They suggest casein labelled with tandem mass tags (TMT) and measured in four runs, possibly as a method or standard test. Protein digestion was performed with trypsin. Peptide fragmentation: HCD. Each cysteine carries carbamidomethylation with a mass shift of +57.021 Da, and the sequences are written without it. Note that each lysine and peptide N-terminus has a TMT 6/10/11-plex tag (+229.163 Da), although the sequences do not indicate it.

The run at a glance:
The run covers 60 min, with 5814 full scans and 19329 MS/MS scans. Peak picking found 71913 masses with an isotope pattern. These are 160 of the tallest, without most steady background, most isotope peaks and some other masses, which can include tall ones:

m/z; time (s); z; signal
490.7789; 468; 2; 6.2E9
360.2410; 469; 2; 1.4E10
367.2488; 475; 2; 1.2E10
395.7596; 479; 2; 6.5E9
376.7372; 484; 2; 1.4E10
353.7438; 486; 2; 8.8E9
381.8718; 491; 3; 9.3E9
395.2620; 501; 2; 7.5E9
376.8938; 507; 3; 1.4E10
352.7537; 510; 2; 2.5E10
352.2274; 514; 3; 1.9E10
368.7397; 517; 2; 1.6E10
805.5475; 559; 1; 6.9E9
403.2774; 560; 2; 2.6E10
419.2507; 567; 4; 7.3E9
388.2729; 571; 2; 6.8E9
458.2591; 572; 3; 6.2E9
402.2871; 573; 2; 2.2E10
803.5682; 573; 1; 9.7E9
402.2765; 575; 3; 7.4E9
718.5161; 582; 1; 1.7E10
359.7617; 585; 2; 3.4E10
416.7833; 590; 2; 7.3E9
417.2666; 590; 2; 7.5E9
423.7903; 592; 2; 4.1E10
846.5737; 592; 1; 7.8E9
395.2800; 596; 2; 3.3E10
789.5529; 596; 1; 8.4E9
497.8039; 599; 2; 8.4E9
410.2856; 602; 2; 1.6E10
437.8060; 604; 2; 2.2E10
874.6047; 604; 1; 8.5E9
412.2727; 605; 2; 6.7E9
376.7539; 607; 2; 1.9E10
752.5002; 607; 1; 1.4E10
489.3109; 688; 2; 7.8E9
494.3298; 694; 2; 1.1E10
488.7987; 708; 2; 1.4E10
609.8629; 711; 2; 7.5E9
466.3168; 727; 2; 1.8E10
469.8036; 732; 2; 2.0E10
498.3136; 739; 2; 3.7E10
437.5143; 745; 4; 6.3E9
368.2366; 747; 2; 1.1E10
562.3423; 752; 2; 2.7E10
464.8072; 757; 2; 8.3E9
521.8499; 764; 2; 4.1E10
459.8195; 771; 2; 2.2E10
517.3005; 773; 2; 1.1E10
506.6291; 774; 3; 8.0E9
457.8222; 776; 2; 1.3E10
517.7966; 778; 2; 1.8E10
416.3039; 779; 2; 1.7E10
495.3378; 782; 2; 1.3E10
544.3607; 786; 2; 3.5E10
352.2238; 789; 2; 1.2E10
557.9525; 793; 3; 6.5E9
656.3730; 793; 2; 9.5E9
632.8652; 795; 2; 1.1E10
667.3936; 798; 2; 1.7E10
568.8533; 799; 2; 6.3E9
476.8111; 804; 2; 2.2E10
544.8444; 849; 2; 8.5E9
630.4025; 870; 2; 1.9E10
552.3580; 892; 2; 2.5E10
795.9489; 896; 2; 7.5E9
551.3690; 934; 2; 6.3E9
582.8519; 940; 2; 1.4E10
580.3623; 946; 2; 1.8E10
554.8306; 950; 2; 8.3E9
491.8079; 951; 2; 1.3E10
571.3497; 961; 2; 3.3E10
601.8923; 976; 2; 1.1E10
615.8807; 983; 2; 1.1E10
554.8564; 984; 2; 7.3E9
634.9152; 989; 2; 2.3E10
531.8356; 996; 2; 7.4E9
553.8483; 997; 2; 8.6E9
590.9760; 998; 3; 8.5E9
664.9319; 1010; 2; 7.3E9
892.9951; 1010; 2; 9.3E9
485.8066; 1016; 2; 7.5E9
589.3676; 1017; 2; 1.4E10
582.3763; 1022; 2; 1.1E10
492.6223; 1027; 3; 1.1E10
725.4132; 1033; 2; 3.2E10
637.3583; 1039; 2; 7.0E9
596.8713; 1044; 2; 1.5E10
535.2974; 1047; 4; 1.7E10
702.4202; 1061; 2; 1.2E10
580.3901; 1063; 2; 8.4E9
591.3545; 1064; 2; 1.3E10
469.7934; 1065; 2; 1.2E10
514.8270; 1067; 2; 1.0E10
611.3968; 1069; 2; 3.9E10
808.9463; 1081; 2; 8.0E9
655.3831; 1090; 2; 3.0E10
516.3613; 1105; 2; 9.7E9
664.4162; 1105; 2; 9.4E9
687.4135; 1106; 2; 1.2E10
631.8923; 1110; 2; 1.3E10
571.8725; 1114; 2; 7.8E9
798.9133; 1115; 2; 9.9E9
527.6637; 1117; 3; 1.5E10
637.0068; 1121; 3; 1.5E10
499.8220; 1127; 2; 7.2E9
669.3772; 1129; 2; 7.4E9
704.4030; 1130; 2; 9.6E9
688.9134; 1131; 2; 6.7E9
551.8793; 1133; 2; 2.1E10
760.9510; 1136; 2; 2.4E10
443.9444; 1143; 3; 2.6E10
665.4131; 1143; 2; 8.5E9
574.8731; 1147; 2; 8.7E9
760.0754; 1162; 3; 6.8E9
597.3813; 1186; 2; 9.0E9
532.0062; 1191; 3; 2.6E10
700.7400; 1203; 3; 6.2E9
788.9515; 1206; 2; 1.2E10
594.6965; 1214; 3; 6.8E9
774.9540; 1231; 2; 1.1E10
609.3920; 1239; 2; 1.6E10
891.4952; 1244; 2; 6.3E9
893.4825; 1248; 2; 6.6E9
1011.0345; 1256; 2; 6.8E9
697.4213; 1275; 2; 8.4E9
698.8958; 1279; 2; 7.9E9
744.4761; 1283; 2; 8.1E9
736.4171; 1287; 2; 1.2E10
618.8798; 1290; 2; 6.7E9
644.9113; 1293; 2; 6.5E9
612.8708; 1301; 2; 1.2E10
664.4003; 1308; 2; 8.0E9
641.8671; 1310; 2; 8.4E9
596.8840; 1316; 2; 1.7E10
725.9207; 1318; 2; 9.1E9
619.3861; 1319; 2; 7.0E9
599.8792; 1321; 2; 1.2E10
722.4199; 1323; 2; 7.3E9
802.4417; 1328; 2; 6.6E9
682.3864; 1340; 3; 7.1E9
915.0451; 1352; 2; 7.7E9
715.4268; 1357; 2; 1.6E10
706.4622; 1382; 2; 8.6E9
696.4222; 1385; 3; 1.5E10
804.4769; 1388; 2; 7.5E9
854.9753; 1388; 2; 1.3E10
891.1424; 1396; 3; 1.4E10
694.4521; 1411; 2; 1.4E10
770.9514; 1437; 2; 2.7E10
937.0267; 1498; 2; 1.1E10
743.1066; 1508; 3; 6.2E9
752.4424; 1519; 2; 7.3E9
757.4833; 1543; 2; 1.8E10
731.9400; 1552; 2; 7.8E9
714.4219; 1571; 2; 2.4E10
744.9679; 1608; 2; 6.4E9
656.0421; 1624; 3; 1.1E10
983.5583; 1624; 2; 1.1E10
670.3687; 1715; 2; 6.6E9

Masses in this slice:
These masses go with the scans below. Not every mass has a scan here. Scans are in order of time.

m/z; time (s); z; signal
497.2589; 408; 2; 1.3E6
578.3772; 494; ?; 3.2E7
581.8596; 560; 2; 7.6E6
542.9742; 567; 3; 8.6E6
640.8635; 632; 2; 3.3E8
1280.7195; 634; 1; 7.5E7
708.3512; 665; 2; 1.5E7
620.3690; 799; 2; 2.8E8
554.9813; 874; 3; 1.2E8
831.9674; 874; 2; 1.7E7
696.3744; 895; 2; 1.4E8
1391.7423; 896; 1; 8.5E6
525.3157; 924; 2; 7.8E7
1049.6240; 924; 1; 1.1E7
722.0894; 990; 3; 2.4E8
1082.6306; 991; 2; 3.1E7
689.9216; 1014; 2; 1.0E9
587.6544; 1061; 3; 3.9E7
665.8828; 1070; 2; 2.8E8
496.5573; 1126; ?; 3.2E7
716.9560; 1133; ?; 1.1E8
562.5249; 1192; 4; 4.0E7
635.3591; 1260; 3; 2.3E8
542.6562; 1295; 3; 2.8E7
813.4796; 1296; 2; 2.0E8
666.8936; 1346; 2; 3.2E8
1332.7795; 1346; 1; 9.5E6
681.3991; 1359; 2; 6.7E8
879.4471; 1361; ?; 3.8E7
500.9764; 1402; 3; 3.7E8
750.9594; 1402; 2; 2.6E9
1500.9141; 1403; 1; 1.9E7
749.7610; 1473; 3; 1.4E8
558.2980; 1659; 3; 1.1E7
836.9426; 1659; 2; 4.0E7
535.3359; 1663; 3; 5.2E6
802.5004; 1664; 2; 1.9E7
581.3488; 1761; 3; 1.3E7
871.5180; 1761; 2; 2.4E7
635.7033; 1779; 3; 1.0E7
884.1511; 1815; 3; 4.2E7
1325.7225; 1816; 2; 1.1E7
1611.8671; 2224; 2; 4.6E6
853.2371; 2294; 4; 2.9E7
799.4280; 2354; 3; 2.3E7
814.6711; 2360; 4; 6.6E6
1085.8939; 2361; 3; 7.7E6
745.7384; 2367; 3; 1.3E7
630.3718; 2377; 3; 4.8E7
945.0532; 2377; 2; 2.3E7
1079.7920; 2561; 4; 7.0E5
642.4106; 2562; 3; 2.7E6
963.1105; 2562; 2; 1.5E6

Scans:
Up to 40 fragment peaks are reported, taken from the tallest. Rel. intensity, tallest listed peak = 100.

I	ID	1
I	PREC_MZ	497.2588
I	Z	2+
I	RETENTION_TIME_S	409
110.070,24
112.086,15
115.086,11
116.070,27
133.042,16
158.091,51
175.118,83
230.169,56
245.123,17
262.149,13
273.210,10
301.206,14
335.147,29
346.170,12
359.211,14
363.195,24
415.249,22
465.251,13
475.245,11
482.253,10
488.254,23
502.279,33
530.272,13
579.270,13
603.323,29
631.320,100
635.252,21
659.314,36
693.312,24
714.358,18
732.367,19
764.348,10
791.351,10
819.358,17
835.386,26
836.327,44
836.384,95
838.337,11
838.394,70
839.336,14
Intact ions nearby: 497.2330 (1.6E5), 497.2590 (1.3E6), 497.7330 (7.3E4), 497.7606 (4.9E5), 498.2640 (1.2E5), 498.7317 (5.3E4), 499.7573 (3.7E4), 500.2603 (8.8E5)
What it could be:
- ANSETSR (prob. 99%)
Ions assigned: 112.086: Imm-R-NH3 | 158.091: y1-NH3 | 175.118: y1 | 230.169: tag ion | 245.123: y2-NH3 | 262.149: y2 | 273.210: a1 | 301.206: b1 | 346.170: y3-NH3 | 363.195: y3 | 415.249: b2 | 488.254: precursor-H2O^2 | 502.279: b3 | 579.270: y5 | 603.323: a4 | 631.320: b4 | 693.312: y6 | 714.358: b5-H2O | 732.367: b5

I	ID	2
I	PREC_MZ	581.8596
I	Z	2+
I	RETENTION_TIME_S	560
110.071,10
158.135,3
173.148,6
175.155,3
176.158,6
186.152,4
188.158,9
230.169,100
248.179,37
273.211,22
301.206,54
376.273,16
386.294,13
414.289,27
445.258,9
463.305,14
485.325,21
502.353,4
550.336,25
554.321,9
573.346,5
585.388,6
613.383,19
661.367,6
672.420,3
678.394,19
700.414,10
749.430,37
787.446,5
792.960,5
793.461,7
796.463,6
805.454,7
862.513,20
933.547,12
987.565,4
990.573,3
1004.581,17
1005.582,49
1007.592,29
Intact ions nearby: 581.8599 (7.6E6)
What it could be:
- AIAQSSK (prob. 99%)
Ions assigned: 230.169: tag ion | 273.211: a1 | 301.206: b1 | 376.273: y1 | 386.294: a2 | 414.289: b2 | 463.305: y2 | 485.325: b3 | 550.336: y3 | 573.346: precursor-NH3^2 | 585.388: a4 | 613.383: b4 | 661.367: y4-NH3 | 672.420: a5 | 678.394: y4 | 700.414: b5 | 749.430: y5 | 787.446: b6 | 862.513: y6

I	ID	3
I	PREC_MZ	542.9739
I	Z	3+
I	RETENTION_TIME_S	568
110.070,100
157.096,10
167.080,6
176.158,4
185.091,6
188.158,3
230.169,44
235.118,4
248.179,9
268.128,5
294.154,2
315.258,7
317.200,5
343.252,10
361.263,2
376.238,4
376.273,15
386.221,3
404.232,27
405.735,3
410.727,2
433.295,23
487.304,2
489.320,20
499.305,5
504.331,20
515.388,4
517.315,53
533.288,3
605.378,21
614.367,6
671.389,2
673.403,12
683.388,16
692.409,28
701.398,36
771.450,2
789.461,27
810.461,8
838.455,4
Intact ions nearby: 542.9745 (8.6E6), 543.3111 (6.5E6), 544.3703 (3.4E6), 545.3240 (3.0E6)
What it could be:
- SSIPSHPSTAGK (prob. 99%)
Ions assigned: 110.070: Imm-H | 157.096: int PS-CO | 167.080: int PS-H2O | 185.091: int PS | 230.169: tag ion | 235.118: int HP | 317.200: b1 | 376.238: a2 | 376.273: y1 | 386.221: b2-H2O | 404.232: b2 | 410.727: b6-H2O^2 | 433.295: y2 | 487.304: y3-NH3 | 489.320: a3 | 499.305: b3-H2O | 504.331: y3 | 517.315: b3 | 605.378: y4 | 614.367: b4 | 673.403: a5 | 683.388: b5-H2O | 692.409: y5 | 701.398: b5 | 771.450: y6-H2O | 789.461: y6 | 810.461: a6 | 838.455: b6

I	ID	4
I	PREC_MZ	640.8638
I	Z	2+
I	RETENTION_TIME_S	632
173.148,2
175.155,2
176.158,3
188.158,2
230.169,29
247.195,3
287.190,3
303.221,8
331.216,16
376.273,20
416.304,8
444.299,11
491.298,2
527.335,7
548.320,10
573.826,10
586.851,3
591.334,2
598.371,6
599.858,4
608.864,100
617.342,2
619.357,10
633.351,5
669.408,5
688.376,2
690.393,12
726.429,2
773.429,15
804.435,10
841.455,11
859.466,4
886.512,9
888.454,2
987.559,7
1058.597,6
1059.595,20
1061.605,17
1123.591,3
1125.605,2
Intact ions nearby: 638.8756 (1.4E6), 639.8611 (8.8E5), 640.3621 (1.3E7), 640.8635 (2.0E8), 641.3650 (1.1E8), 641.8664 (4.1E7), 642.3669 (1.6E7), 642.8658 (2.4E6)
What it could be:
- TLM[Oxidation]AAGDK (prob. 99%)
Ions assigned: 230.169: tag ion | 303.221: a1 | 331.216: b1 | 376.273: y1 | 416.304: a2 | 444.299: b2 | 491.298: y2 | 527.335: b3-CH4SO | 548.320: y3 | 591.334: b3 | 598.371: b4-CH4SO | 608.864: precursor-CH4SO^2 | 619.357: y4 | 669.408: b5-CH4SO | 690.393: y5 | 726.429: b6-CH4SO | 773.429: y6-CH4SO | 841.455: b7-CH4SO | 886.512: y7-CH4SO

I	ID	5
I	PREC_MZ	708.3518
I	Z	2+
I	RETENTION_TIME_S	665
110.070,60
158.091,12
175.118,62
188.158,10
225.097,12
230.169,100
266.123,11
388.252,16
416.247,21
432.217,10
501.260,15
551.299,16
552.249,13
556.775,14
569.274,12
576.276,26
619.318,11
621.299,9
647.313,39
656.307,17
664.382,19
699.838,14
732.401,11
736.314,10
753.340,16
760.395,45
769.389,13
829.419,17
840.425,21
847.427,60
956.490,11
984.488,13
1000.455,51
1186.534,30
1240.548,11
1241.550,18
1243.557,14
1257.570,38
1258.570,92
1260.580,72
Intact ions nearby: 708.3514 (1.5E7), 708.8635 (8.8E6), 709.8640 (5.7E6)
What it could be:
- WCALSHQER (prob. 99%)
Ions assigned: 110.070: Imm-H | 158.091: y1-NH3 | 175.118: y1 | 225.097: int SH | 230.169: tag ion | 266.123: int HQ | 388.252: a1 | 416.247: b1 | 432.217: y3 | 552.249: y4-NH3 | 556.775: b7^2 | 569.274: y4 | 576.276: b2 | 619.318: a3 | 621.299: b8^2 | 647.313: b3 | 656.307: y5 | 699.838: precursor-NH3^2 | 732.401: a4 | 760.395: b4 | 769.389: y6 | 829.419: b5-H2O | 840.425: y7 | 847.427: b5 | 956.490: a6 | 984.488: b6 | 1000.455: y8

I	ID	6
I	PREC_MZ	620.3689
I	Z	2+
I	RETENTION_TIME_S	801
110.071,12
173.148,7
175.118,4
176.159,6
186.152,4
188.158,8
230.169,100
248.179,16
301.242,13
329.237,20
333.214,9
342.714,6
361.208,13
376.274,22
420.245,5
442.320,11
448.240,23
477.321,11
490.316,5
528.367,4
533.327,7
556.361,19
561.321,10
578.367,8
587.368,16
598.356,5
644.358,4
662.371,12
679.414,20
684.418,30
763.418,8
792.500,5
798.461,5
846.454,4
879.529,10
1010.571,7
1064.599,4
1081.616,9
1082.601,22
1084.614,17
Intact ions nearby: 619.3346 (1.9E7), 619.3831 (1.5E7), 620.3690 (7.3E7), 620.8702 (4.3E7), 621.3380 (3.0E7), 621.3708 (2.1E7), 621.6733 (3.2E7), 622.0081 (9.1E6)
What it could be:
- MSITTTK (prob. 99%)
Ions assigned: 230.169: tag ion | 333.214: a1 | 361.208: b1 | 376.274: y1 | 420.245: a2 | 448.240: b2 | 477.321: y2 | 533.327: a3 | 561.321: b3 | 578.367: y3 | 644.358: b4-H2O | 662.371: b4 | 679.414: y4 | 763.418: b5 | 792.500: y5 | 846.454: b6-H2O | 879.529: y6

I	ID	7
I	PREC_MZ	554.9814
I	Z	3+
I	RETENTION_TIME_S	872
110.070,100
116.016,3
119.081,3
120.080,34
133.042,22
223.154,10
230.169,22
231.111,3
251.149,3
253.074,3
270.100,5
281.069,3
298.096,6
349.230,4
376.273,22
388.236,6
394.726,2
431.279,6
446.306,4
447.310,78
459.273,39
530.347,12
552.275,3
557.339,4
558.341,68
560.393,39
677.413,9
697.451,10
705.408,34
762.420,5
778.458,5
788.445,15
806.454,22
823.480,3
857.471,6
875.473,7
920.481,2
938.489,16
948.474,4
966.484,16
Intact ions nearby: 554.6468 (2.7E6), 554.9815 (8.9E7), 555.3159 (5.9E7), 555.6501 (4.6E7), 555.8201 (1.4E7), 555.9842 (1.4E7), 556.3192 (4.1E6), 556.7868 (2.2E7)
What it could be:
- GTAVFTCHIAK (prob. 99%)
Ions assigned: 110.070: Imm-H | 120.080: Imm-F | 133.042: Imm-C(cam) | 223.154: int HI-CO | 230.169: tag ion | 251.149: int HI | 270.100: int CH-CO | 298.096: int CH | 349.230: y4^2 | 376.273: y1 | 388.236: b2 | 431.279: a3 | 447.310: y2 | 459.273: b3 | 530.347: a4 | 552.275: b8^2 | 558.341: b4 | 560.393: y3 | 677.413: a5 | 697.451: y4 | 705.408: b5 | 778.458: a6 | 788.445: b6-H2O | 806.454: b6 | 938.489: a7 | 948.474: b7-H2O | 966.484: b7

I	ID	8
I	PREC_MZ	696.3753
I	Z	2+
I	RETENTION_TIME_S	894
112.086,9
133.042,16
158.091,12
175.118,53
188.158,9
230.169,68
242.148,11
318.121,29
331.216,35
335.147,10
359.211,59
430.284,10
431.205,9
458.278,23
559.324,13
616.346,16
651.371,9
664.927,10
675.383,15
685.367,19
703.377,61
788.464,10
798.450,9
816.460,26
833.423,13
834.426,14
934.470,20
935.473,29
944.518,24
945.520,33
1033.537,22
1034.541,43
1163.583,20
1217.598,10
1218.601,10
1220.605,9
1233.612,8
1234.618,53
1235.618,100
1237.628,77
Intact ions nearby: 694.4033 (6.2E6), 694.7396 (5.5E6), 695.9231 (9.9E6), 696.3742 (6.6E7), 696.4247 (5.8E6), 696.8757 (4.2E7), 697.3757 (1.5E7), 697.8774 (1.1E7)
What it could be:
- EVTGSIQLCR (prob. 99%)
Ions assigned: 112.086: Imm-R-NH3 | 133.042: Imm-C(cam) | 158.091: y1-NH3 | 175.118: y1 | 230.169: tag ion | 242.148: int IQ | 318.121: y2-NH3 | 331.216: a1 | 335.147: y2 | 359.211: b1 | 430.284: a2 | 431.205: y3-NH3 | 458.278: b2 | 559.324: b3 | 616.346: b4 | 675.383: a5 | 685.367: b5-H2O | 703.377: b5 | 788.464: a6 | 798.450: b6-H2O | 816.460: b6 | 833.423: y7 | 834.426: y7 iso1 | 934.470: y8 | 944.518: b7 | 1033.537: y9

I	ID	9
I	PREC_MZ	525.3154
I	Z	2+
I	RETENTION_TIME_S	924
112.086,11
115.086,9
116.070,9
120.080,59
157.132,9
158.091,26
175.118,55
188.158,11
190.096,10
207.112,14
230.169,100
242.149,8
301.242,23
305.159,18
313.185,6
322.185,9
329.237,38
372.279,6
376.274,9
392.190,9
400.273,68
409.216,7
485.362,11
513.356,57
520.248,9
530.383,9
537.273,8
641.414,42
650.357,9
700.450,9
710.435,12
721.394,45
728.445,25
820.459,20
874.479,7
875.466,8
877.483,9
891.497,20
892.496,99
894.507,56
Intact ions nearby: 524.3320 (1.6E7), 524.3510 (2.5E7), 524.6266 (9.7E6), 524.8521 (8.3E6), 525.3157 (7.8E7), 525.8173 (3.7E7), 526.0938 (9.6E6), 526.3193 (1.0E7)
What it could be:
- VAIQSFR (prob. 99%)
Ions assigned: 112.086: Imm-R-NH3 | 120.080: Imm-F | 158.091: y1-NH3 | 175.118: y1 | 230.169: tag ion | 242.149: int IQ | 301.242: a1 | 305.159: y2-NH3 | 313.185: int AIQ | 322.185: y2 | 329.237: b1 | 372.279: a2 | 392.190: y3-NH3 | 400.273: b2 | 409.216: y3 | 485.362: a3 | 513.356: b3 | 520.248: y4-NH3 | 537.273: y4 | 641.414: b4 | 650.357: y5 | 700.450: a5 | 710.435: b5-H2O | 721.394: y6 | 728.445: b5

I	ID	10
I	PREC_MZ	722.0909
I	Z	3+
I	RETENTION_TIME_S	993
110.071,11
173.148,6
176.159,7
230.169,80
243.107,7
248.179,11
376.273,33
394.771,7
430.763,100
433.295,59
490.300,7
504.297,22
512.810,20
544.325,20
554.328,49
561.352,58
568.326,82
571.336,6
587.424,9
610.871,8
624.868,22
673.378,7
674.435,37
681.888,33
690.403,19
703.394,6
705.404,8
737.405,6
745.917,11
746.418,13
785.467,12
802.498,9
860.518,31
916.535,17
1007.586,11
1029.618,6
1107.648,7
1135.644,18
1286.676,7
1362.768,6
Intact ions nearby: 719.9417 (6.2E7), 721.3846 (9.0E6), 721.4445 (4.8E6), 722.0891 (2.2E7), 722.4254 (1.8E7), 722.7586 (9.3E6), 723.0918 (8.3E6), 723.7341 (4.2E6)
What it could be:
- KGTDFQLNQLQGK (prob. 99%)
Ions assigned: 230.169: tag ion | 243.107: int NQ | 376.273: y1 | 430.763: b4^2 | 433.295: y2 | 504.297: b5^2 | 544.325: y3-NH3 | 561.352: y3 | 568.326: b6^2 | 587.424: b1 | 624.868: b7^2 | 673.378: b8-NH3^2 | 674.435: y4 | 681.888: b8^2 | 737.405: b9-NH3^2 | 745.917: b9^2 | 746.418: b9^2 iso1 | 785.467: y5-NH3 | 802.498: y5 | 860.518: b4 | 916.535: y6 | 1007.586: b5 | 1029.618: y7 | 1107.648: a6 | 1135.644: b6 | 1362.768: b8

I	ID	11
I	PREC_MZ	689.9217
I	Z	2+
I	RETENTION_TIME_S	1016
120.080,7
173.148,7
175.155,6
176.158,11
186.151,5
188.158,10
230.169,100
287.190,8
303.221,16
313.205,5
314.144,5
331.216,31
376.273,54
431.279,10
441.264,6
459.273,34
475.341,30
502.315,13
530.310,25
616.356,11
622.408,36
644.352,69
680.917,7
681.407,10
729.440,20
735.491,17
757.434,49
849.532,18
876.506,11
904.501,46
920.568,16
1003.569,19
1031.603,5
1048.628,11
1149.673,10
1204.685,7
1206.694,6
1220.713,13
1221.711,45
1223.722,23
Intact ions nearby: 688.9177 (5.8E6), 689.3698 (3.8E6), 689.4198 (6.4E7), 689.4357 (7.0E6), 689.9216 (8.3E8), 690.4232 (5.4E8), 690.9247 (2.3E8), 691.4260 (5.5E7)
What it could be:
- TQANLFVK (prob. 99%)
Ions assigned: 120.080: Imm-F | 230.169: tag ion | 303.221: a1 | 314.144: int QAN | 331.216: b1 | 376.273: y1 | 431.279: a2 | 441.264: b2-H2O | 459.273: b2 | 475.341: y2 | 502.315: a3 | 530.310: b3 | 616.356: a4 | 622.408: y3 | 644.352: b4 | 680.917: precursor-H2O^2 | 681.407: precursor-NH3^2 | 729.440: a5 | 735.491: y4 | 757.434: b5 | 849.532: y5 | 876.506: a6 | 904.501: b6 | 920.568: y6 | 1003.569: b7 | 1031.603: y7-NH3 | 1048.628: y7

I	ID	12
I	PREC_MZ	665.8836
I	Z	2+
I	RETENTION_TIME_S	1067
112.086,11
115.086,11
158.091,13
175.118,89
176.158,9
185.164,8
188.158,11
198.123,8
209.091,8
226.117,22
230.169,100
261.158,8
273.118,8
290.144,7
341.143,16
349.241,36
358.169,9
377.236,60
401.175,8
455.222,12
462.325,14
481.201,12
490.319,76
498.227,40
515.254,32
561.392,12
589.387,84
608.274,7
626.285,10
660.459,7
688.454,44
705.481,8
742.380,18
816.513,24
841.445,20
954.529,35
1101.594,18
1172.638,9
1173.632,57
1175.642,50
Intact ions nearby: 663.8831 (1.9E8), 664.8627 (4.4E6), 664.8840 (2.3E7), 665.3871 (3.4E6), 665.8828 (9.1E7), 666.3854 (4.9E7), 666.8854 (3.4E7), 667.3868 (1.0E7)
What it could be:
- FLVVQPQDR (prob. 99%)
Ions assigned: 112.086: Imm-R-NH3 | 158.091: y1-NH3 | 175.118: y1 | 198.123: int QP-CO | 226.117: int QP | 230.169: tag ion | 273.118: y2-NH3 | 290.144: y2 | 341.143: int PQD | 349.241: a1 | 377.236: b1 | 401.175: y3-NH3 | 462.325: a2 | 490.319: b2 | 498.227: y4-NH3 | 515.254: y4 | 561.392: a3 | 589.387: b3 | 626.285: y5-NH3 | 660.459: a4 | 688.454: b4 | 742.380: y6 | 816.513: b5 | 841.445: y7 | 954.529: y8

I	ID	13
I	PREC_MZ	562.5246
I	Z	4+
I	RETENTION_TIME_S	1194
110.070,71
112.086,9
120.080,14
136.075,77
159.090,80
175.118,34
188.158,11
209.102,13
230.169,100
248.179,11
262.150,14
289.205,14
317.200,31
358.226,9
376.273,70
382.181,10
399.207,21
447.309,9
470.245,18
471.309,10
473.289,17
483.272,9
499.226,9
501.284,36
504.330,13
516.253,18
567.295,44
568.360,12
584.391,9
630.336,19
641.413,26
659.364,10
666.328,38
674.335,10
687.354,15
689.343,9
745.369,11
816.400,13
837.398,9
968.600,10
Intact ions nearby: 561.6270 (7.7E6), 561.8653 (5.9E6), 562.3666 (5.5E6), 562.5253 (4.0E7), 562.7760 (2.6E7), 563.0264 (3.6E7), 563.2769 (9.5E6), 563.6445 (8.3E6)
What it could be:
- SPSWEPFRDWYPAHSR (prob. 99%)
Ions assigned: 110.070: Imm-H | 112.086: Imm-R-NH3 | 120.080: Imm-F | 136.075: Imm-Y | 159.090: Imm-W | 175.118: y1 | 209.102: int AH | 230.169: tag ion | 262.150: y2 | 289.205: a1 | 317.200: b1 | 382.181: y3-NH3 | 399.207: y3 | 470.245: y4 | 473.289: a3 | 483.272: b3-H2O | 501.284: b3 | 516.253: int PFRD | 567.295: y5 | 659.364: a4 | 666.328: b9^2 | 687.354: b4 | 816.400: b5

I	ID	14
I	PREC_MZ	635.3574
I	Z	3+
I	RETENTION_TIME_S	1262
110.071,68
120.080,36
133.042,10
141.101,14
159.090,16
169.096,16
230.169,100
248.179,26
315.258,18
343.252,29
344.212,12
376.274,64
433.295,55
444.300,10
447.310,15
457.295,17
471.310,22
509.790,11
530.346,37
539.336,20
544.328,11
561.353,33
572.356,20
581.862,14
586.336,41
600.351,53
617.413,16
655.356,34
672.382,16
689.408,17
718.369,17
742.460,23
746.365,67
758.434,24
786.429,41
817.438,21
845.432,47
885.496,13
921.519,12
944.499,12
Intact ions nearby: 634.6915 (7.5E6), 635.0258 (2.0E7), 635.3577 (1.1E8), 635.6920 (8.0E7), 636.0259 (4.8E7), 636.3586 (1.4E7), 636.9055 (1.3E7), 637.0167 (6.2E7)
What it could be:
- NLECVVTGLQQGK (prob. 99%)
Ions assigned: 133.042: Imm-C(cam) | 230.169: tag ion | 344.212: b1 | 376.274: y1 | 433.295: y2 | 457.295: b2 | 544.328: y3-NH3 | 561.353: y3 | 586.336: b3 | 672.382: y4-NH3 | 689.408: y4 | 718.369: a4 | 746.365: b4 | 817.438: a5 | 845.432: b5 | 944.499: b6

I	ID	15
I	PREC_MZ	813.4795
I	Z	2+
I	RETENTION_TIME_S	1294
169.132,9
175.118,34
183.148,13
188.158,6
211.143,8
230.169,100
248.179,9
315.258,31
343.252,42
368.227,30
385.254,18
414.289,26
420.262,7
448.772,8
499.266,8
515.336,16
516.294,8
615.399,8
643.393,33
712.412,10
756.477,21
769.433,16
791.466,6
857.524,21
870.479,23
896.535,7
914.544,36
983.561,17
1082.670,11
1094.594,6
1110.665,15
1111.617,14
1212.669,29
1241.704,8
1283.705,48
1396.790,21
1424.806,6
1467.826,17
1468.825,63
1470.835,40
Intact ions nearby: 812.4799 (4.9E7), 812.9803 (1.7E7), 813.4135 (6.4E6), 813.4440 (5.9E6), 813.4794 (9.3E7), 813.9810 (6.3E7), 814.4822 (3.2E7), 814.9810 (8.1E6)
What it could be:
- LATQLTGPVMPIR (prob. 99%)
Ions assigned: 175.118: y1 | 183.148: int PI-CO | 211.143: int PI | 230.169: tag ion | 315.258: a1 | 343.252: b1 | 368.227: y3-NH3 | 385.254: y3 | 414.289: b2 | 499.266: y4-NH3 | 515.336: b3 | 516.294: y4 | 615.399: a4 | 643.393: b4 | 712.412: y6 | 756.477: b5 | 769.433: y7 | 857.524: b6 | 870.479: y8 | 896.535: b7-H2O | 914.544: b7 | 983.561: y9 | 1082.670: a9 | 1094.594: y10-NH3 | 1110.665: b9 | 1111.617: y10 | 1212.669: y11 | 1241.704: b10 | 1283.705: y12

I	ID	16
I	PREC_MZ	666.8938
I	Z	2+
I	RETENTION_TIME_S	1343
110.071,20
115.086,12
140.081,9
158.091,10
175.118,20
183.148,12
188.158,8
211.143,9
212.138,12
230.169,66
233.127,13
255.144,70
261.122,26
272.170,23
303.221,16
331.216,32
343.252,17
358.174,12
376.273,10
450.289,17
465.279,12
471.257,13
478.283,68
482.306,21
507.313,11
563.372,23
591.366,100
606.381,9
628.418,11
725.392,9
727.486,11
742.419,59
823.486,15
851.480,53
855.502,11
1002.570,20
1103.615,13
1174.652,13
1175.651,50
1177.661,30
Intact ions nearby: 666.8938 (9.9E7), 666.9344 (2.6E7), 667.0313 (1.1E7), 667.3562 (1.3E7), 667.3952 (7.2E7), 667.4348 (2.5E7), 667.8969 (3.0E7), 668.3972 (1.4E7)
What it could be:
- TFIPYPLPR (prob. 99%)
Ions assigned: 158.091: y1-NH3 | 175.118: y1 | 183.148: int IP-CO | 211.143: int IP | 230.169: tag ion | 233.127: int PY-CO | 255.144: y2-NH3 | 261.122: int PY | 272.170: y2 | 303.221: a1 | 331.216: b1 | 358.174: int PYP | 450.289: a2 | 465.279: y4-NH3 | 471.257: int IPYP | 478.283: b2 | 482.306: y4 | 563.372: a3 | 591.366: b3 | 725.392: y6-NH3 | 742.419: y6 | 823.486: a5 | 851.480: b5 | 855.502: y7 | 1002.570: y8

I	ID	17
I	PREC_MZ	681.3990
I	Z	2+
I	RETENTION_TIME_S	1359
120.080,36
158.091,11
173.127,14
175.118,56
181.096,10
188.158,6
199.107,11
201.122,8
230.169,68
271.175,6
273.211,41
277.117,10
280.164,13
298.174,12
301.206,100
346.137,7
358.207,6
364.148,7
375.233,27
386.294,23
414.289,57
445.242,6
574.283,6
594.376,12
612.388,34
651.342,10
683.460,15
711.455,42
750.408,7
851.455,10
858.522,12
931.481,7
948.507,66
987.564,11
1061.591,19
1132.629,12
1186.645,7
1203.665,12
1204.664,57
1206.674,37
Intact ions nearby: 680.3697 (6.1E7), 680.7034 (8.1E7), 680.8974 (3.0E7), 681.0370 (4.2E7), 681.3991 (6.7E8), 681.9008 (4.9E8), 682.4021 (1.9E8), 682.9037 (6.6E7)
What it could be:
- ALPTVFESIR (prob. 99%)
Ions assigned: 120.080: Imm-F | 158.091: y1-NH3 | 173.127: int TV-CO | 175.118: y1 | 181.096: int PT-H2O | 199.107: int PT | 201.122: int TV | 230.169: tag ion | 271.175: y2-NH3 | 273.211: a1 | 277.117: int FE | 280.164: int PTV-H2O | 298.174: int PTV | 301.206: b1 | 346.137: int FES-H2O | 358.207: y3-NH3 | 364.148: int FES | 375.233: y3 | 386.294: a2 | 414.289: b2 | 445.242: int PTVF | 574.283: int PTVFE | 594.376: b4-H2O | 612.388: b4 | 651.342: y5 | 683.460: a5 | 711.455: b5 | 750.408: y6 | 851.455: y7 | 858.522: b6 | 931.481: y8-NH3 | 948.507: y8 | 987.564: b7 | 1061.591: y9

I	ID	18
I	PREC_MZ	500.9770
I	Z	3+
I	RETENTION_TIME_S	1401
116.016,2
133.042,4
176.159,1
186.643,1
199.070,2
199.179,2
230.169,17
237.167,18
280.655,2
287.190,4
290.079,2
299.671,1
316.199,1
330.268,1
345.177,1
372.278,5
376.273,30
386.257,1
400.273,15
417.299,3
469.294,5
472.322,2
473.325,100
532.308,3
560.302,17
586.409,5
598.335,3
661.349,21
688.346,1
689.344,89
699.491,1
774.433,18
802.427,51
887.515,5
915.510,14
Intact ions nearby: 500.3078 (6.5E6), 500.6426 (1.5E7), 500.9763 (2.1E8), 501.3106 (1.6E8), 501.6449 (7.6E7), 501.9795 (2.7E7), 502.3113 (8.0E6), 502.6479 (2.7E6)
What it could be:
- GICELLIPK (prob. 99%)
Ions assigned: 133.042: Imm-C(cam) | 230.169: tag ion | 237.167: y2^2 | 287.190: b1 | 290.079: int CE | 372.278: a2 | 376.273: y1 | 400.273: b2 | 473.325: y2 | 532.308: a3 | 560.302: b3 | 586.409: y3 | 661.349: a4 | 689.344: b4 | 699.491: y4 | 774.433: a5 | 802.427: b5 | 887.515: a6 | 915.510: b6

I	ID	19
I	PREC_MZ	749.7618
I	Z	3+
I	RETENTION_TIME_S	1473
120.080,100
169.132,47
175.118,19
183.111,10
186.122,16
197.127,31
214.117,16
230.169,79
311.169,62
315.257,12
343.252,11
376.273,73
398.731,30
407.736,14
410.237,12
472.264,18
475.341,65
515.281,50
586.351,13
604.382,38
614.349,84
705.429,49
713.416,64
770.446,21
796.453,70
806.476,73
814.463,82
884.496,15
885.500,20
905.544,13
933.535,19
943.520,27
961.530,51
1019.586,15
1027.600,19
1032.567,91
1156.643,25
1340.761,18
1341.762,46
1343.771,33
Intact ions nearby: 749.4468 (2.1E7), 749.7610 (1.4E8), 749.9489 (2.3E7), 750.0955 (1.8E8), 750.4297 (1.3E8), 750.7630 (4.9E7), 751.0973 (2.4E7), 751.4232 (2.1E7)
What it could be: not identified

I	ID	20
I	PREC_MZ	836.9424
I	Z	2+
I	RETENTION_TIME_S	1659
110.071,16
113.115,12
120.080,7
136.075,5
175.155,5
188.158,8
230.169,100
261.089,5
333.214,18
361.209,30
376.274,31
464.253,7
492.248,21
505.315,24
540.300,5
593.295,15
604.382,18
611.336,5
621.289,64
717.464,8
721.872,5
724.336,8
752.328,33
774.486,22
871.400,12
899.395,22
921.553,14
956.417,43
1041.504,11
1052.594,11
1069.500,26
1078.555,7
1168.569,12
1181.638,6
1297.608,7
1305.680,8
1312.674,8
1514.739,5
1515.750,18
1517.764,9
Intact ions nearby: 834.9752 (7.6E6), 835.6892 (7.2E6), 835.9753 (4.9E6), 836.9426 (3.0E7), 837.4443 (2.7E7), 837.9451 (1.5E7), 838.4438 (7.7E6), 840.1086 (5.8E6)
What it could be:
- MMEMFGLVEK (prob. 99%)
Ions assigned: 120.080: Imm-F | 230.169: tag ion | 261.089: int ME | 333.214: a1 | 361.209: b1 | 376.274: y1 | 464.253: a2 | 492.248: b2 | 505.315: y2 | 593.295: a3 | 604.382: y3 | 621.289: b3 | 717.464: y4 | 724.336: a4 | 752.328: b4 | 774.486: y5 | 871.400: a5 | 899.395: b5 | 921.553: y6 | 956.417: b6 | 1041.504: a7 | 1052.594: y7 | 1069.500: b7 | 1168.569: b8 | 1181.638: y8 | 1297.608: b9 | 1312.674: y9

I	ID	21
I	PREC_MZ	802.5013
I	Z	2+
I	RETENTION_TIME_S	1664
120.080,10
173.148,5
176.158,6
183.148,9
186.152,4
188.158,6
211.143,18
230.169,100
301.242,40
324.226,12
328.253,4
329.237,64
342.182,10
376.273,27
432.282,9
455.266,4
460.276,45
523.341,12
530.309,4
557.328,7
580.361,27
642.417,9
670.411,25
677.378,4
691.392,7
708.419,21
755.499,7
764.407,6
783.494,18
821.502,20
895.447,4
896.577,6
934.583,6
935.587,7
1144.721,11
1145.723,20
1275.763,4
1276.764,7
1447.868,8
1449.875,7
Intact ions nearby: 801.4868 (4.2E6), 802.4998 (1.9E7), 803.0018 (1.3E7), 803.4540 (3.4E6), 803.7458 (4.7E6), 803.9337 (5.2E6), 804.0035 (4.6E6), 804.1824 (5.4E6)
What it could be:
- VMPLIIQGFK (prob. 99%)
Ions assigned: 120.080: Imm-F | 183.148: int PL-CO | 211.143: int PL | 230.169: tag ion | 301.242: a1 | 324.226: int PLI | 329.237: b1 | 342.182: int MPL | 376.273: y1 | 432.282: a2 | 455.266: int MPLI | 460.276: b2 | 523.341: y2 | 557.328: b3 | 580.361: y3 | 642.417: a4 | 670.411: b4 | 691.392: y4-NH3 | 708.419: y4 | 755.499: a5 | 783.494: b5 | 821.502: y5 | 896.577: b6 | 934.583: y6 | 935.587: y6 iso1 | 1144.721: y8 | 1275.763: y9

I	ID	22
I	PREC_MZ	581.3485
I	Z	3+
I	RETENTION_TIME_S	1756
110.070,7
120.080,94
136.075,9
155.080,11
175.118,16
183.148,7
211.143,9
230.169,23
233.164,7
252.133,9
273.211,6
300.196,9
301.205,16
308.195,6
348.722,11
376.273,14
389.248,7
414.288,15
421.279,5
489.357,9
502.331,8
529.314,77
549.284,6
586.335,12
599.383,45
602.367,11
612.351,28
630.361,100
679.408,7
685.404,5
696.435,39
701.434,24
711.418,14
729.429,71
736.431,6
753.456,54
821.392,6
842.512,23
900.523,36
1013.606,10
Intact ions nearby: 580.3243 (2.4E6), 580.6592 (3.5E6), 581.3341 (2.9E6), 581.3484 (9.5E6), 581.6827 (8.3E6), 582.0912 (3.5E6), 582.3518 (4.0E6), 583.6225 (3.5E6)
What it could be:
- ALDTVLFGPPLLTR (prob. 99%)
Ions assigned: 120.080: Imm-F | 155.080: int GP | 175.118: y1 | 183.148: int PL-CO | 211.143: int PL | 230.169: tag ion | 252.133: int GPP | 273.211: a1 | 300.196: y5^2 | 301.205: b1 | 308.195: int PPL | 348.722: y6^2 | 389.248: y3 | 414.288: b2 | 421.279: int PPLL | 502.331: y4 | 529.314: b3 | 599.383: y5 | 602.367: a4 | 612.351: b4-H2O | 630.361: b4 | 679.408: y6-NH3 | 696.435: y6 | 701.434: a5 | 711.418: b5-H2O | 729.429: b5 | 736.431: y7-NH3 | 753.456: y7 | 842.512: b6 | 900.523: y8 | 1013.606: y9

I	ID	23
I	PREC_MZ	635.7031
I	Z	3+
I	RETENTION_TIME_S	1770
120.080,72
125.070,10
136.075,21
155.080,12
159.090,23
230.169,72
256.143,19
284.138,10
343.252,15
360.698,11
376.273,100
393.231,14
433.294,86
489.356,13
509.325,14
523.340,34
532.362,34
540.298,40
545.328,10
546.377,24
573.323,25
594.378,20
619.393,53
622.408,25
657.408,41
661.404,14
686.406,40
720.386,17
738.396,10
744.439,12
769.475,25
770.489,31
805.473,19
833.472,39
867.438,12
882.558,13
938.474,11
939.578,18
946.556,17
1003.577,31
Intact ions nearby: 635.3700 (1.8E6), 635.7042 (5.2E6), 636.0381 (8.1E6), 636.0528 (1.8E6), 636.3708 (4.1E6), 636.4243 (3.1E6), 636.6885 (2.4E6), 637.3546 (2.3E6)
What it could be:
- PM[Oxidation]VLFLGPWSVGK (prob. 80%)
- P[Oxidation]MVLFLGPWSVGK (prob. 20%)
Ions assigned under the best match: 120.080: Imm-F | 155.080: int GP | 159.090: Imm-W | 230.169: tag ion | 256.143: int PW-CO | 284.138: int PW | 376.273: y1 | 433.294: y2 | 509.325: b3-CH4SO | 532.362: y3 | 545.328: a3 | 573.323: b3 | 619.393: y4 | 622.408: b4-CH4SO | 686.406: b4 | 769.475: b5-CH4SO | 805.473: y5 | 833.472: b5 | 882.558: b6-CH4SO | 939.578: b7-CH4SO | 946.556: b6 | 1003.577: b7

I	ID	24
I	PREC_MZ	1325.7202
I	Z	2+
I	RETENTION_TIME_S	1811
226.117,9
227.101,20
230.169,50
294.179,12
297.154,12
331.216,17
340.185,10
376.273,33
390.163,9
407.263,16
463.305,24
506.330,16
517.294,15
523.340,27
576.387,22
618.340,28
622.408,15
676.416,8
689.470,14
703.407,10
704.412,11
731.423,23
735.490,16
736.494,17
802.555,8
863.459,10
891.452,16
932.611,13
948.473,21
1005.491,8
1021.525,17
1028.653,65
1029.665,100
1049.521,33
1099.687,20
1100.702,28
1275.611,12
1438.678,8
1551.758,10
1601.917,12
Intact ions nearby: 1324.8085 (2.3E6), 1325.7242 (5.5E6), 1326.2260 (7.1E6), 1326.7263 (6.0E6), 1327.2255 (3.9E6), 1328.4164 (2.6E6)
What it could be:
- TWTLCGTPEYLAPEIILSK (prob. 99%)
Ions assigned: 227.101: int PE | 230.169: tag ion | 331.216: b1 | 340.185: int PEI | 376.273: y1 | 390.163: int PEY | 463.305: y2 | 517.294: b2 | 576.387: y3 | 618.340: b3 | 689.470: y4 | 731.423: b4 | 802.555: y5 | 863.459: a5 | 891.452: b5 | 948.473: b6 | 1021.525: a7 | 1028.653: y7 | 1049.521: b7 | 1099.687: y8 | 1275.611: b9 | 1438.678: b10 | 1551.758: b11 | 1601.917: y12

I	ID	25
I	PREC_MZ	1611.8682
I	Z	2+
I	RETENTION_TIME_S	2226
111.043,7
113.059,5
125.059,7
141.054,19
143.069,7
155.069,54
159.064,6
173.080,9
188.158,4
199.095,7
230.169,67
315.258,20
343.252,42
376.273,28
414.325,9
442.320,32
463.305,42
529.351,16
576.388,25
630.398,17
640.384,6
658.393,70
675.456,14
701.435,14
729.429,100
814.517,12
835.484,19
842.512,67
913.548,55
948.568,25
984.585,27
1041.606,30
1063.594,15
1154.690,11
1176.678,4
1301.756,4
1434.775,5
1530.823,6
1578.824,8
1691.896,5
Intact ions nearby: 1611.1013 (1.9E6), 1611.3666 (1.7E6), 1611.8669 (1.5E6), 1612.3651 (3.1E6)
What it could be:
- LVSEAIAAGIFNDLGSGSNIDLCVISK via the M+1 peak (prob. 99%)
Ions assigned: 230.169: tag ion | 315.258: a1 | 343.252: b1 | 376.273: y1 | 414.325: a2 | 442.320: b2 | 463.305: y2 | 529.351: b3 | 576.388: y3 | 630.398: a4 | 640.384: b4-H2O | 658.393: b4 | 675.456: y4 | 701.435: a5 | 729.429: b5 | 814.517: a6 | 835.484: y5 | 842.512: b6 | 913.548: b7 | 948.568: y6 | 984.585: b8 | 1041.606: b9 | 1063.594: y7 | 1154.690: b10 | 1176.678: y8 | 1301.756: b11 | 1434.775: y11 | 1530.823: b13 | 1578.824: y13 | 1691.896: y14

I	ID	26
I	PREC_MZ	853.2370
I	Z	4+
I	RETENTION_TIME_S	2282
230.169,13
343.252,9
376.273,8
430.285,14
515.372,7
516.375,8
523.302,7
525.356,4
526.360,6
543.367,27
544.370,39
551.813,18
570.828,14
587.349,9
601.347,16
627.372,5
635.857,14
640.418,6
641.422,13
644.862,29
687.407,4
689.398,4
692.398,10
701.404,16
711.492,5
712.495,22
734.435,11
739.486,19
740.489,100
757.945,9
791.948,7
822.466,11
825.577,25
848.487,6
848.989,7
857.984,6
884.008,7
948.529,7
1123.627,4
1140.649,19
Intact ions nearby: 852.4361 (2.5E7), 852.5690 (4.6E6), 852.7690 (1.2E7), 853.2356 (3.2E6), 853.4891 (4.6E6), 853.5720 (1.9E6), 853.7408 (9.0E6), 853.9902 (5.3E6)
What it could be:
- KEGNASGVSLLEALDTILPPTRPTDK (prob. 99%)
Ions assigned: 230.169: tag ion | 376.273: y1 | 523.302: b6^2 | 551.813: b7^2 | 570.828: y8^2 | 601.347: b8^2 | 627.372: y9^2 | 635.857: b9-H2O^2 | 644.862: b9^2 | 689.398: y4 | 692.398: b10-H2O^2 | 701.404: b10^2 | 734.435: y11^2 | 757.945: b11^2 | 791.948: y12^2 | 822.466: b12^2 | 848.487: y13^2 | 848.989: y13^2 iso1 | 857.984: b13^2 | 884.008: y14^2 | 948.529: y15^2 | 1123.627: y8-NH3 | 1140.649: y8

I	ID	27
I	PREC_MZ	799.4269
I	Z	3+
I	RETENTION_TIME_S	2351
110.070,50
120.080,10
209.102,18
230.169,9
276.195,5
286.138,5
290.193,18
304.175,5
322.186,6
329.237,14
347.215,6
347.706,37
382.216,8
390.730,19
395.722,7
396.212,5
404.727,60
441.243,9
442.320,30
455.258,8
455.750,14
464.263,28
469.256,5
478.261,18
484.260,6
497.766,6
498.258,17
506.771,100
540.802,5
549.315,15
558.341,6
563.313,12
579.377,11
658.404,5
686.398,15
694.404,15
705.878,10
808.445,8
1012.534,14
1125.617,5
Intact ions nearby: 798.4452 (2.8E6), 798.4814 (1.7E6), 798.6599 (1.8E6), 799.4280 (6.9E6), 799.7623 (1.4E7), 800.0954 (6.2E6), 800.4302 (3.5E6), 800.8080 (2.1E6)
What it could be:
- VIHDNFGIVEGLMTTVHAIT (prob. 99%)
Ions assigned: 110.070: Imm-H | 120.080: Imm-F | 209.102: int HA | 230.169: tag ion | 286.138: int VEG | 290.193: b3^2 | 322.186: int HAI | 329.237: b1 | 347.706: b4^2 | 395.722: b5-H2O^2 | 396.212: b5-NH3^2 | 404.727: b5^2 | 441.243: y4 | 442.320: b2 | 469.256: b6-H2O^2 | 478.261: b6^2 | 497.766: b7-H2O^2 | 498.258: b7-NH3^2 | 506.771: b7^2 | 563.313: b8^2 | 579.377: b3 | 694.404: b4 | 705.878: b11^2 | 808.445: b5 | 1012.534: b7 | 1125.617: b8

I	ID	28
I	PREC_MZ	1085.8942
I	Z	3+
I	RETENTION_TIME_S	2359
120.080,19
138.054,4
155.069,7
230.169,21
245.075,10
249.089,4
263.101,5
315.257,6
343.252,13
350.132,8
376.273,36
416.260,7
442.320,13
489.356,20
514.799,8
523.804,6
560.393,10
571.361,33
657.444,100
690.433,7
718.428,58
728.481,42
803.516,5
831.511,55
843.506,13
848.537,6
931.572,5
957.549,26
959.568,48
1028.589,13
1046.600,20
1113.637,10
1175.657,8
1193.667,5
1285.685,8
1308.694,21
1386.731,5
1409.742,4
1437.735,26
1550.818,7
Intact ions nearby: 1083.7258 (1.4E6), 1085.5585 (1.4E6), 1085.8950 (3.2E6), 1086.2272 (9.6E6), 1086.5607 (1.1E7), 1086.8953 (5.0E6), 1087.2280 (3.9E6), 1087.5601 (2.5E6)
What it could be:
- IVEFLQSFDEITAM[Oxidation]TGDGVNDAPALK (prob. 99%)
Ions assigned: 120.080: Imm-F | 230.169: tag ion | 245.075: int DE | 249.089: int M[Oxidation]T | 263.101: int FD | 315.257: a1 | 343.252: b1 | 350.132: int SFD | 376.273: y1 | 442.320: b2 | 489.356: y2 | 560.393: y3 | 571.361: b3 | 657.444: y4 | 690.433: a4 | 718.428: b4 | 728.481: y5 | 803.516: a5 | 831.511: b5 | 843.506: y6 | 931.572: a6 | 957.549: y7 | 959.568: b6 | 1028.589: b7-H2O | 1046.600: b7 | 1113.637: y9 | 1175.657: b8-H2O | 1193.667: b8 | 1285.685: y11 | 1308.694: b9 | 1386.731: y12 | 1409.742: a10 | 1437.735: b10 | 1550.818: b11

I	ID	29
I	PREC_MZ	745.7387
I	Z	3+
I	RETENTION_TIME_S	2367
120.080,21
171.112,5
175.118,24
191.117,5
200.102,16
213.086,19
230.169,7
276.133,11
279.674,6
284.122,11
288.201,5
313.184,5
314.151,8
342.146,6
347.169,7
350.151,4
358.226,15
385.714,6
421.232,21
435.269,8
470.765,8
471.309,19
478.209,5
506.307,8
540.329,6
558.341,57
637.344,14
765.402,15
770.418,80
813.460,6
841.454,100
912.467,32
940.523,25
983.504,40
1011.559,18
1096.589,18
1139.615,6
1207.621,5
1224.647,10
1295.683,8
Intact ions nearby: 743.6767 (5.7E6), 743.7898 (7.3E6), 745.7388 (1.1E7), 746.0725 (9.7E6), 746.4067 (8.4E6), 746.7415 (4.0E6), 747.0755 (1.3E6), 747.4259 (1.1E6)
What it could be:
- QLSPDAVAQLAFQMAFLR (prob. 99%)
Ions assigned: 120.080: Imm-F | 171.112: int AV | 175.118: y1 | 200.102: int AQ | 213.086: int PD | 230.169: tag ion | 276.133: int FQ | 284.122: int PDA | 288.201: y2 | 313.184: int AQL | 347.169: int AFQ | 350.151: int MAF | 358.226: b1 | 435.269: y3 | 471.309: b2 | 478.209: int AFQM | 506.307: y4 | 540.329: b3-H2O | 558.341: b3 | 637.344: y5 | 765.402: y6 | 770.418: b5 | 813.460: a6 | 841.454: b6 | 912.467: y7 | 940.523: b7 | 983.504: y8 | 1011.559: b8 | 1096.589: y9 | 1139.615: b9 | 1207.621: y10-NH3 | 1224.647: y10 | 1295.683: y11

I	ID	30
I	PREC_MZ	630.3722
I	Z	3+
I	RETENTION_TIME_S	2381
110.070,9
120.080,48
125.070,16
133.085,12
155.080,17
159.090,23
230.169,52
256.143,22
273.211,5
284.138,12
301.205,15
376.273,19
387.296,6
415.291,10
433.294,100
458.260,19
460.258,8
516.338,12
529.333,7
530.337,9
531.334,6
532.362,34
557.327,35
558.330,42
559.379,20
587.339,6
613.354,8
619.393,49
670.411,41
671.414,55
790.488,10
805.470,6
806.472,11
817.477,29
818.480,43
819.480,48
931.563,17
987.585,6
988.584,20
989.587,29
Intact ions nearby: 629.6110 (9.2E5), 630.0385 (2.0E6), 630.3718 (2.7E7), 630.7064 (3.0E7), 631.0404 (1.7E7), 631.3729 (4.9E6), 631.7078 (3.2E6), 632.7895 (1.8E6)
What it could be:
- PMVLFLGPWSVGK (prob. 99%)
Ions assigned: 120.080: Imm-F | 155.080: int GP | 159.090: Imm-W | 230.169: tag ion | 256.143: int PW-CO | 284.138: int PW | 376.273: y1 | 433.294: y2 | 458.260: b2 | 529.333: a3 | 532.362: y3 | 557.327: b3 | 619.393: y4 | 670.411: b4 | 805.470: y5 | 817.477: b5 | 987.585: b7

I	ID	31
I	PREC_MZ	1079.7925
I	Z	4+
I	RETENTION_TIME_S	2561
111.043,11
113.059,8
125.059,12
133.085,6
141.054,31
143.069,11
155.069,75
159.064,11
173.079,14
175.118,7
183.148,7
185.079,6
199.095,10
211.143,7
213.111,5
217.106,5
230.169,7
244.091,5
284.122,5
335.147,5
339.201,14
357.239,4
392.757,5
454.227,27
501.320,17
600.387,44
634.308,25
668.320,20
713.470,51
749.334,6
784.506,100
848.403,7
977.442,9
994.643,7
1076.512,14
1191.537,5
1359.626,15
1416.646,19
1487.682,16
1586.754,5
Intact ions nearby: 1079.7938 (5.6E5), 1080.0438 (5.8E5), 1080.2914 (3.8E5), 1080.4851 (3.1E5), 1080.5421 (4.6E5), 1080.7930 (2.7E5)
What it could be:
- SLAVLAPLQDVDVGAGEMALFECLVAGPADVEVDWLCR via the M+1 peak (prob. 90%)
Ions assigned: 175.118: y1 | 183.148: int PL-CO | 211.143: int PL | 230.169: tag ion | 244.091: int QD | 284.122: int PAD | 335.147: y2 | 339.201: int PLQ | 454.227: int PLQD | 501.320: b3 | 600.387: b4 | 634.308: y4 | 668.320: int PLQDVD | 713.470: b5 | 749.334: y5 | 784.506: b6 | 848.403: y6 | 977.442: y7 | 994.643: b8 | 1076.512: y8 | 1191.537: y9 | 1359.626: y11 | 1416.646: y12 | 1487.682: y13 | 1586.754: y14

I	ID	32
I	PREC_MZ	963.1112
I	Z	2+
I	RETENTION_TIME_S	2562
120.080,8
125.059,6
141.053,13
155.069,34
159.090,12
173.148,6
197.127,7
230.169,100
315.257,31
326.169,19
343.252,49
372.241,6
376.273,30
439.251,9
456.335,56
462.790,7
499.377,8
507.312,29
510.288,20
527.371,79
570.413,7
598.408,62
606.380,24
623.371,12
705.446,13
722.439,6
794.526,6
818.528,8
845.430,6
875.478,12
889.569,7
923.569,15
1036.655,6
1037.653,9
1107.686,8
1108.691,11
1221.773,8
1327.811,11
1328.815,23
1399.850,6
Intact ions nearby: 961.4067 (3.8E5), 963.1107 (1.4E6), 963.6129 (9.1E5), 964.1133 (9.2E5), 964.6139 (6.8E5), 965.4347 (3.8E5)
What it could be:
- ILAAPVELALVVMK (prob. 99%)
Ions assigned: 197.127: int PV | 230.169: tag ion | 315.257: a1 | 326.169: int PVE | 343.252: b1 | 376.273: y1 | 439.251: int PVEL | 456.335: b2 | 499.377: a3 | 507.312: y2 | 510.288: int PVELA | 527.371: b3 | 570.413: a4 | 598.408: b4 | 606.380: y3 | 623.371: int PVELAL | 705.446: y4 | 794.526: b6 | 818.528: y5 | 889.569: y6 | 923.569: b7 | 1036.655: b8 | 1107.686: b9 | 1108.691: b9 iso1 | 1327.811: y10

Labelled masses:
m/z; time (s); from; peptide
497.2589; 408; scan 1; ANSETSR
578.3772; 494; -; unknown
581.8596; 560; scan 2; AIAQSSK
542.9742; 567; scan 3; SSIPSHPSTAGK
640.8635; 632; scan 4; TLM[Oxidation]AAGDK
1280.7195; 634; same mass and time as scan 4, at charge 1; TLM[Oxidation]AAGDK
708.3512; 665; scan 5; WCALSHQER
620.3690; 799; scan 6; MSITTTK
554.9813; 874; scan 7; GTAVFTCHIAK
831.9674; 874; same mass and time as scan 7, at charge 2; GTAVFTCHIAK
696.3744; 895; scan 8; EVTGSIQLCR
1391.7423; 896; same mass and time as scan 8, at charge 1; EVTGSIQLCR
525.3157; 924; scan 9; VAIQSFR
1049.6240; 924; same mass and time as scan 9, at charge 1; VAIQSFR
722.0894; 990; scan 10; KGTDFQLNQLQGK
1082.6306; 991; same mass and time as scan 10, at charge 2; KGTDFQLNQLQGK
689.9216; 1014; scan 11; TQANLFVK
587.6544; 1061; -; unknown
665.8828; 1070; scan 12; FLVVQPQDR
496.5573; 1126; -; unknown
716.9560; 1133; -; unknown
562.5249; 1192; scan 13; SPSWEPFRDWYPAHSR
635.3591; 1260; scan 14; NLECVVTGLQQGK
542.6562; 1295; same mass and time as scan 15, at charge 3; LATQLTGPVMPIR
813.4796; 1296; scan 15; LATQLTGPVMPIR
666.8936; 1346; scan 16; TFIPYPLPR
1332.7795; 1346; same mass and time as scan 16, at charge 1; TFIPYPLPR
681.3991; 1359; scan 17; ALPTVFESIR
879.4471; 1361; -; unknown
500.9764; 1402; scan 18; GICELLIPK
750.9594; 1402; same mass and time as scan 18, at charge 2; GICELLIPK
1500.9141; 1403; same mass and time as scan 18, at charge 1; GICELLIPK
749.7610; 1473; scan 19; unknown
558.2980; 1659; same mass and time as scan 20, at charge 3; MMEMFGLVEK
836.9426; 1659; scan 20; MMEMFGLVEK
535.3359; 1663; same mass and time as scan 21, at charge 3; VMPLIIQGFK
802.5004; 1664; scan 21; VMPLIIQGFK
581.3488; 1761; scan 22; ALDTVLFGPPLLTR
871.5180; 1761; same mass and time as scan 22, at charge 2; ALDTVLFGPPLLTR
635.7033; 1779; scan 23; PM[Oxidation]VLFLGPWSVGK (site uncertain)
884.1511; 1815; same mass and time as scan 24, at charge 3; TWTLCGTPEYLAPEIILSK
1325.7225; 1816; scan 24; TWTLCGTPEYLAPEIILSK
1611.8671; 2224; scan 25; LVSEAIAAGIFNDLGSGSNIDLCVISK via the M+1 peak
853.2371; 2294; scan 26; KEGNASGVSLLEALDTILPPTRPTDK
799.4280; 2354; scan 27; VIHDNFGIVEGLMTTVHAIT
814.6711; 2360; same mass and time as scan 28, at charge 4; IVEFLQSFDEITAM[Oxidation]TGDGVNDAPALK
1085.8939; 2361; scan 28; IVEFLQSFDEITAM[Oxidation]TGDGVNDAPALK
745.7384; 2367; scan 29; QLSPDAVAQLAFQMAFLR
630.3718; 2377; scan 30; PMVLFLGPWSVGK
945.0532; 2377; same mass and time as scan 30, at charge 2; PMVLFLGPWSVGK
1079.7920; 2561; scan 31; SLAVLAPLQDVDVGAGEMALFECLVAGPADVEVDWLCR via the M+1 peak
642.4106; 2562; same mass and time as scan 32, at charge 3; ILAAPVELALVVMK
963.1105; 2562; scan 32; ILAAPVELALVVMK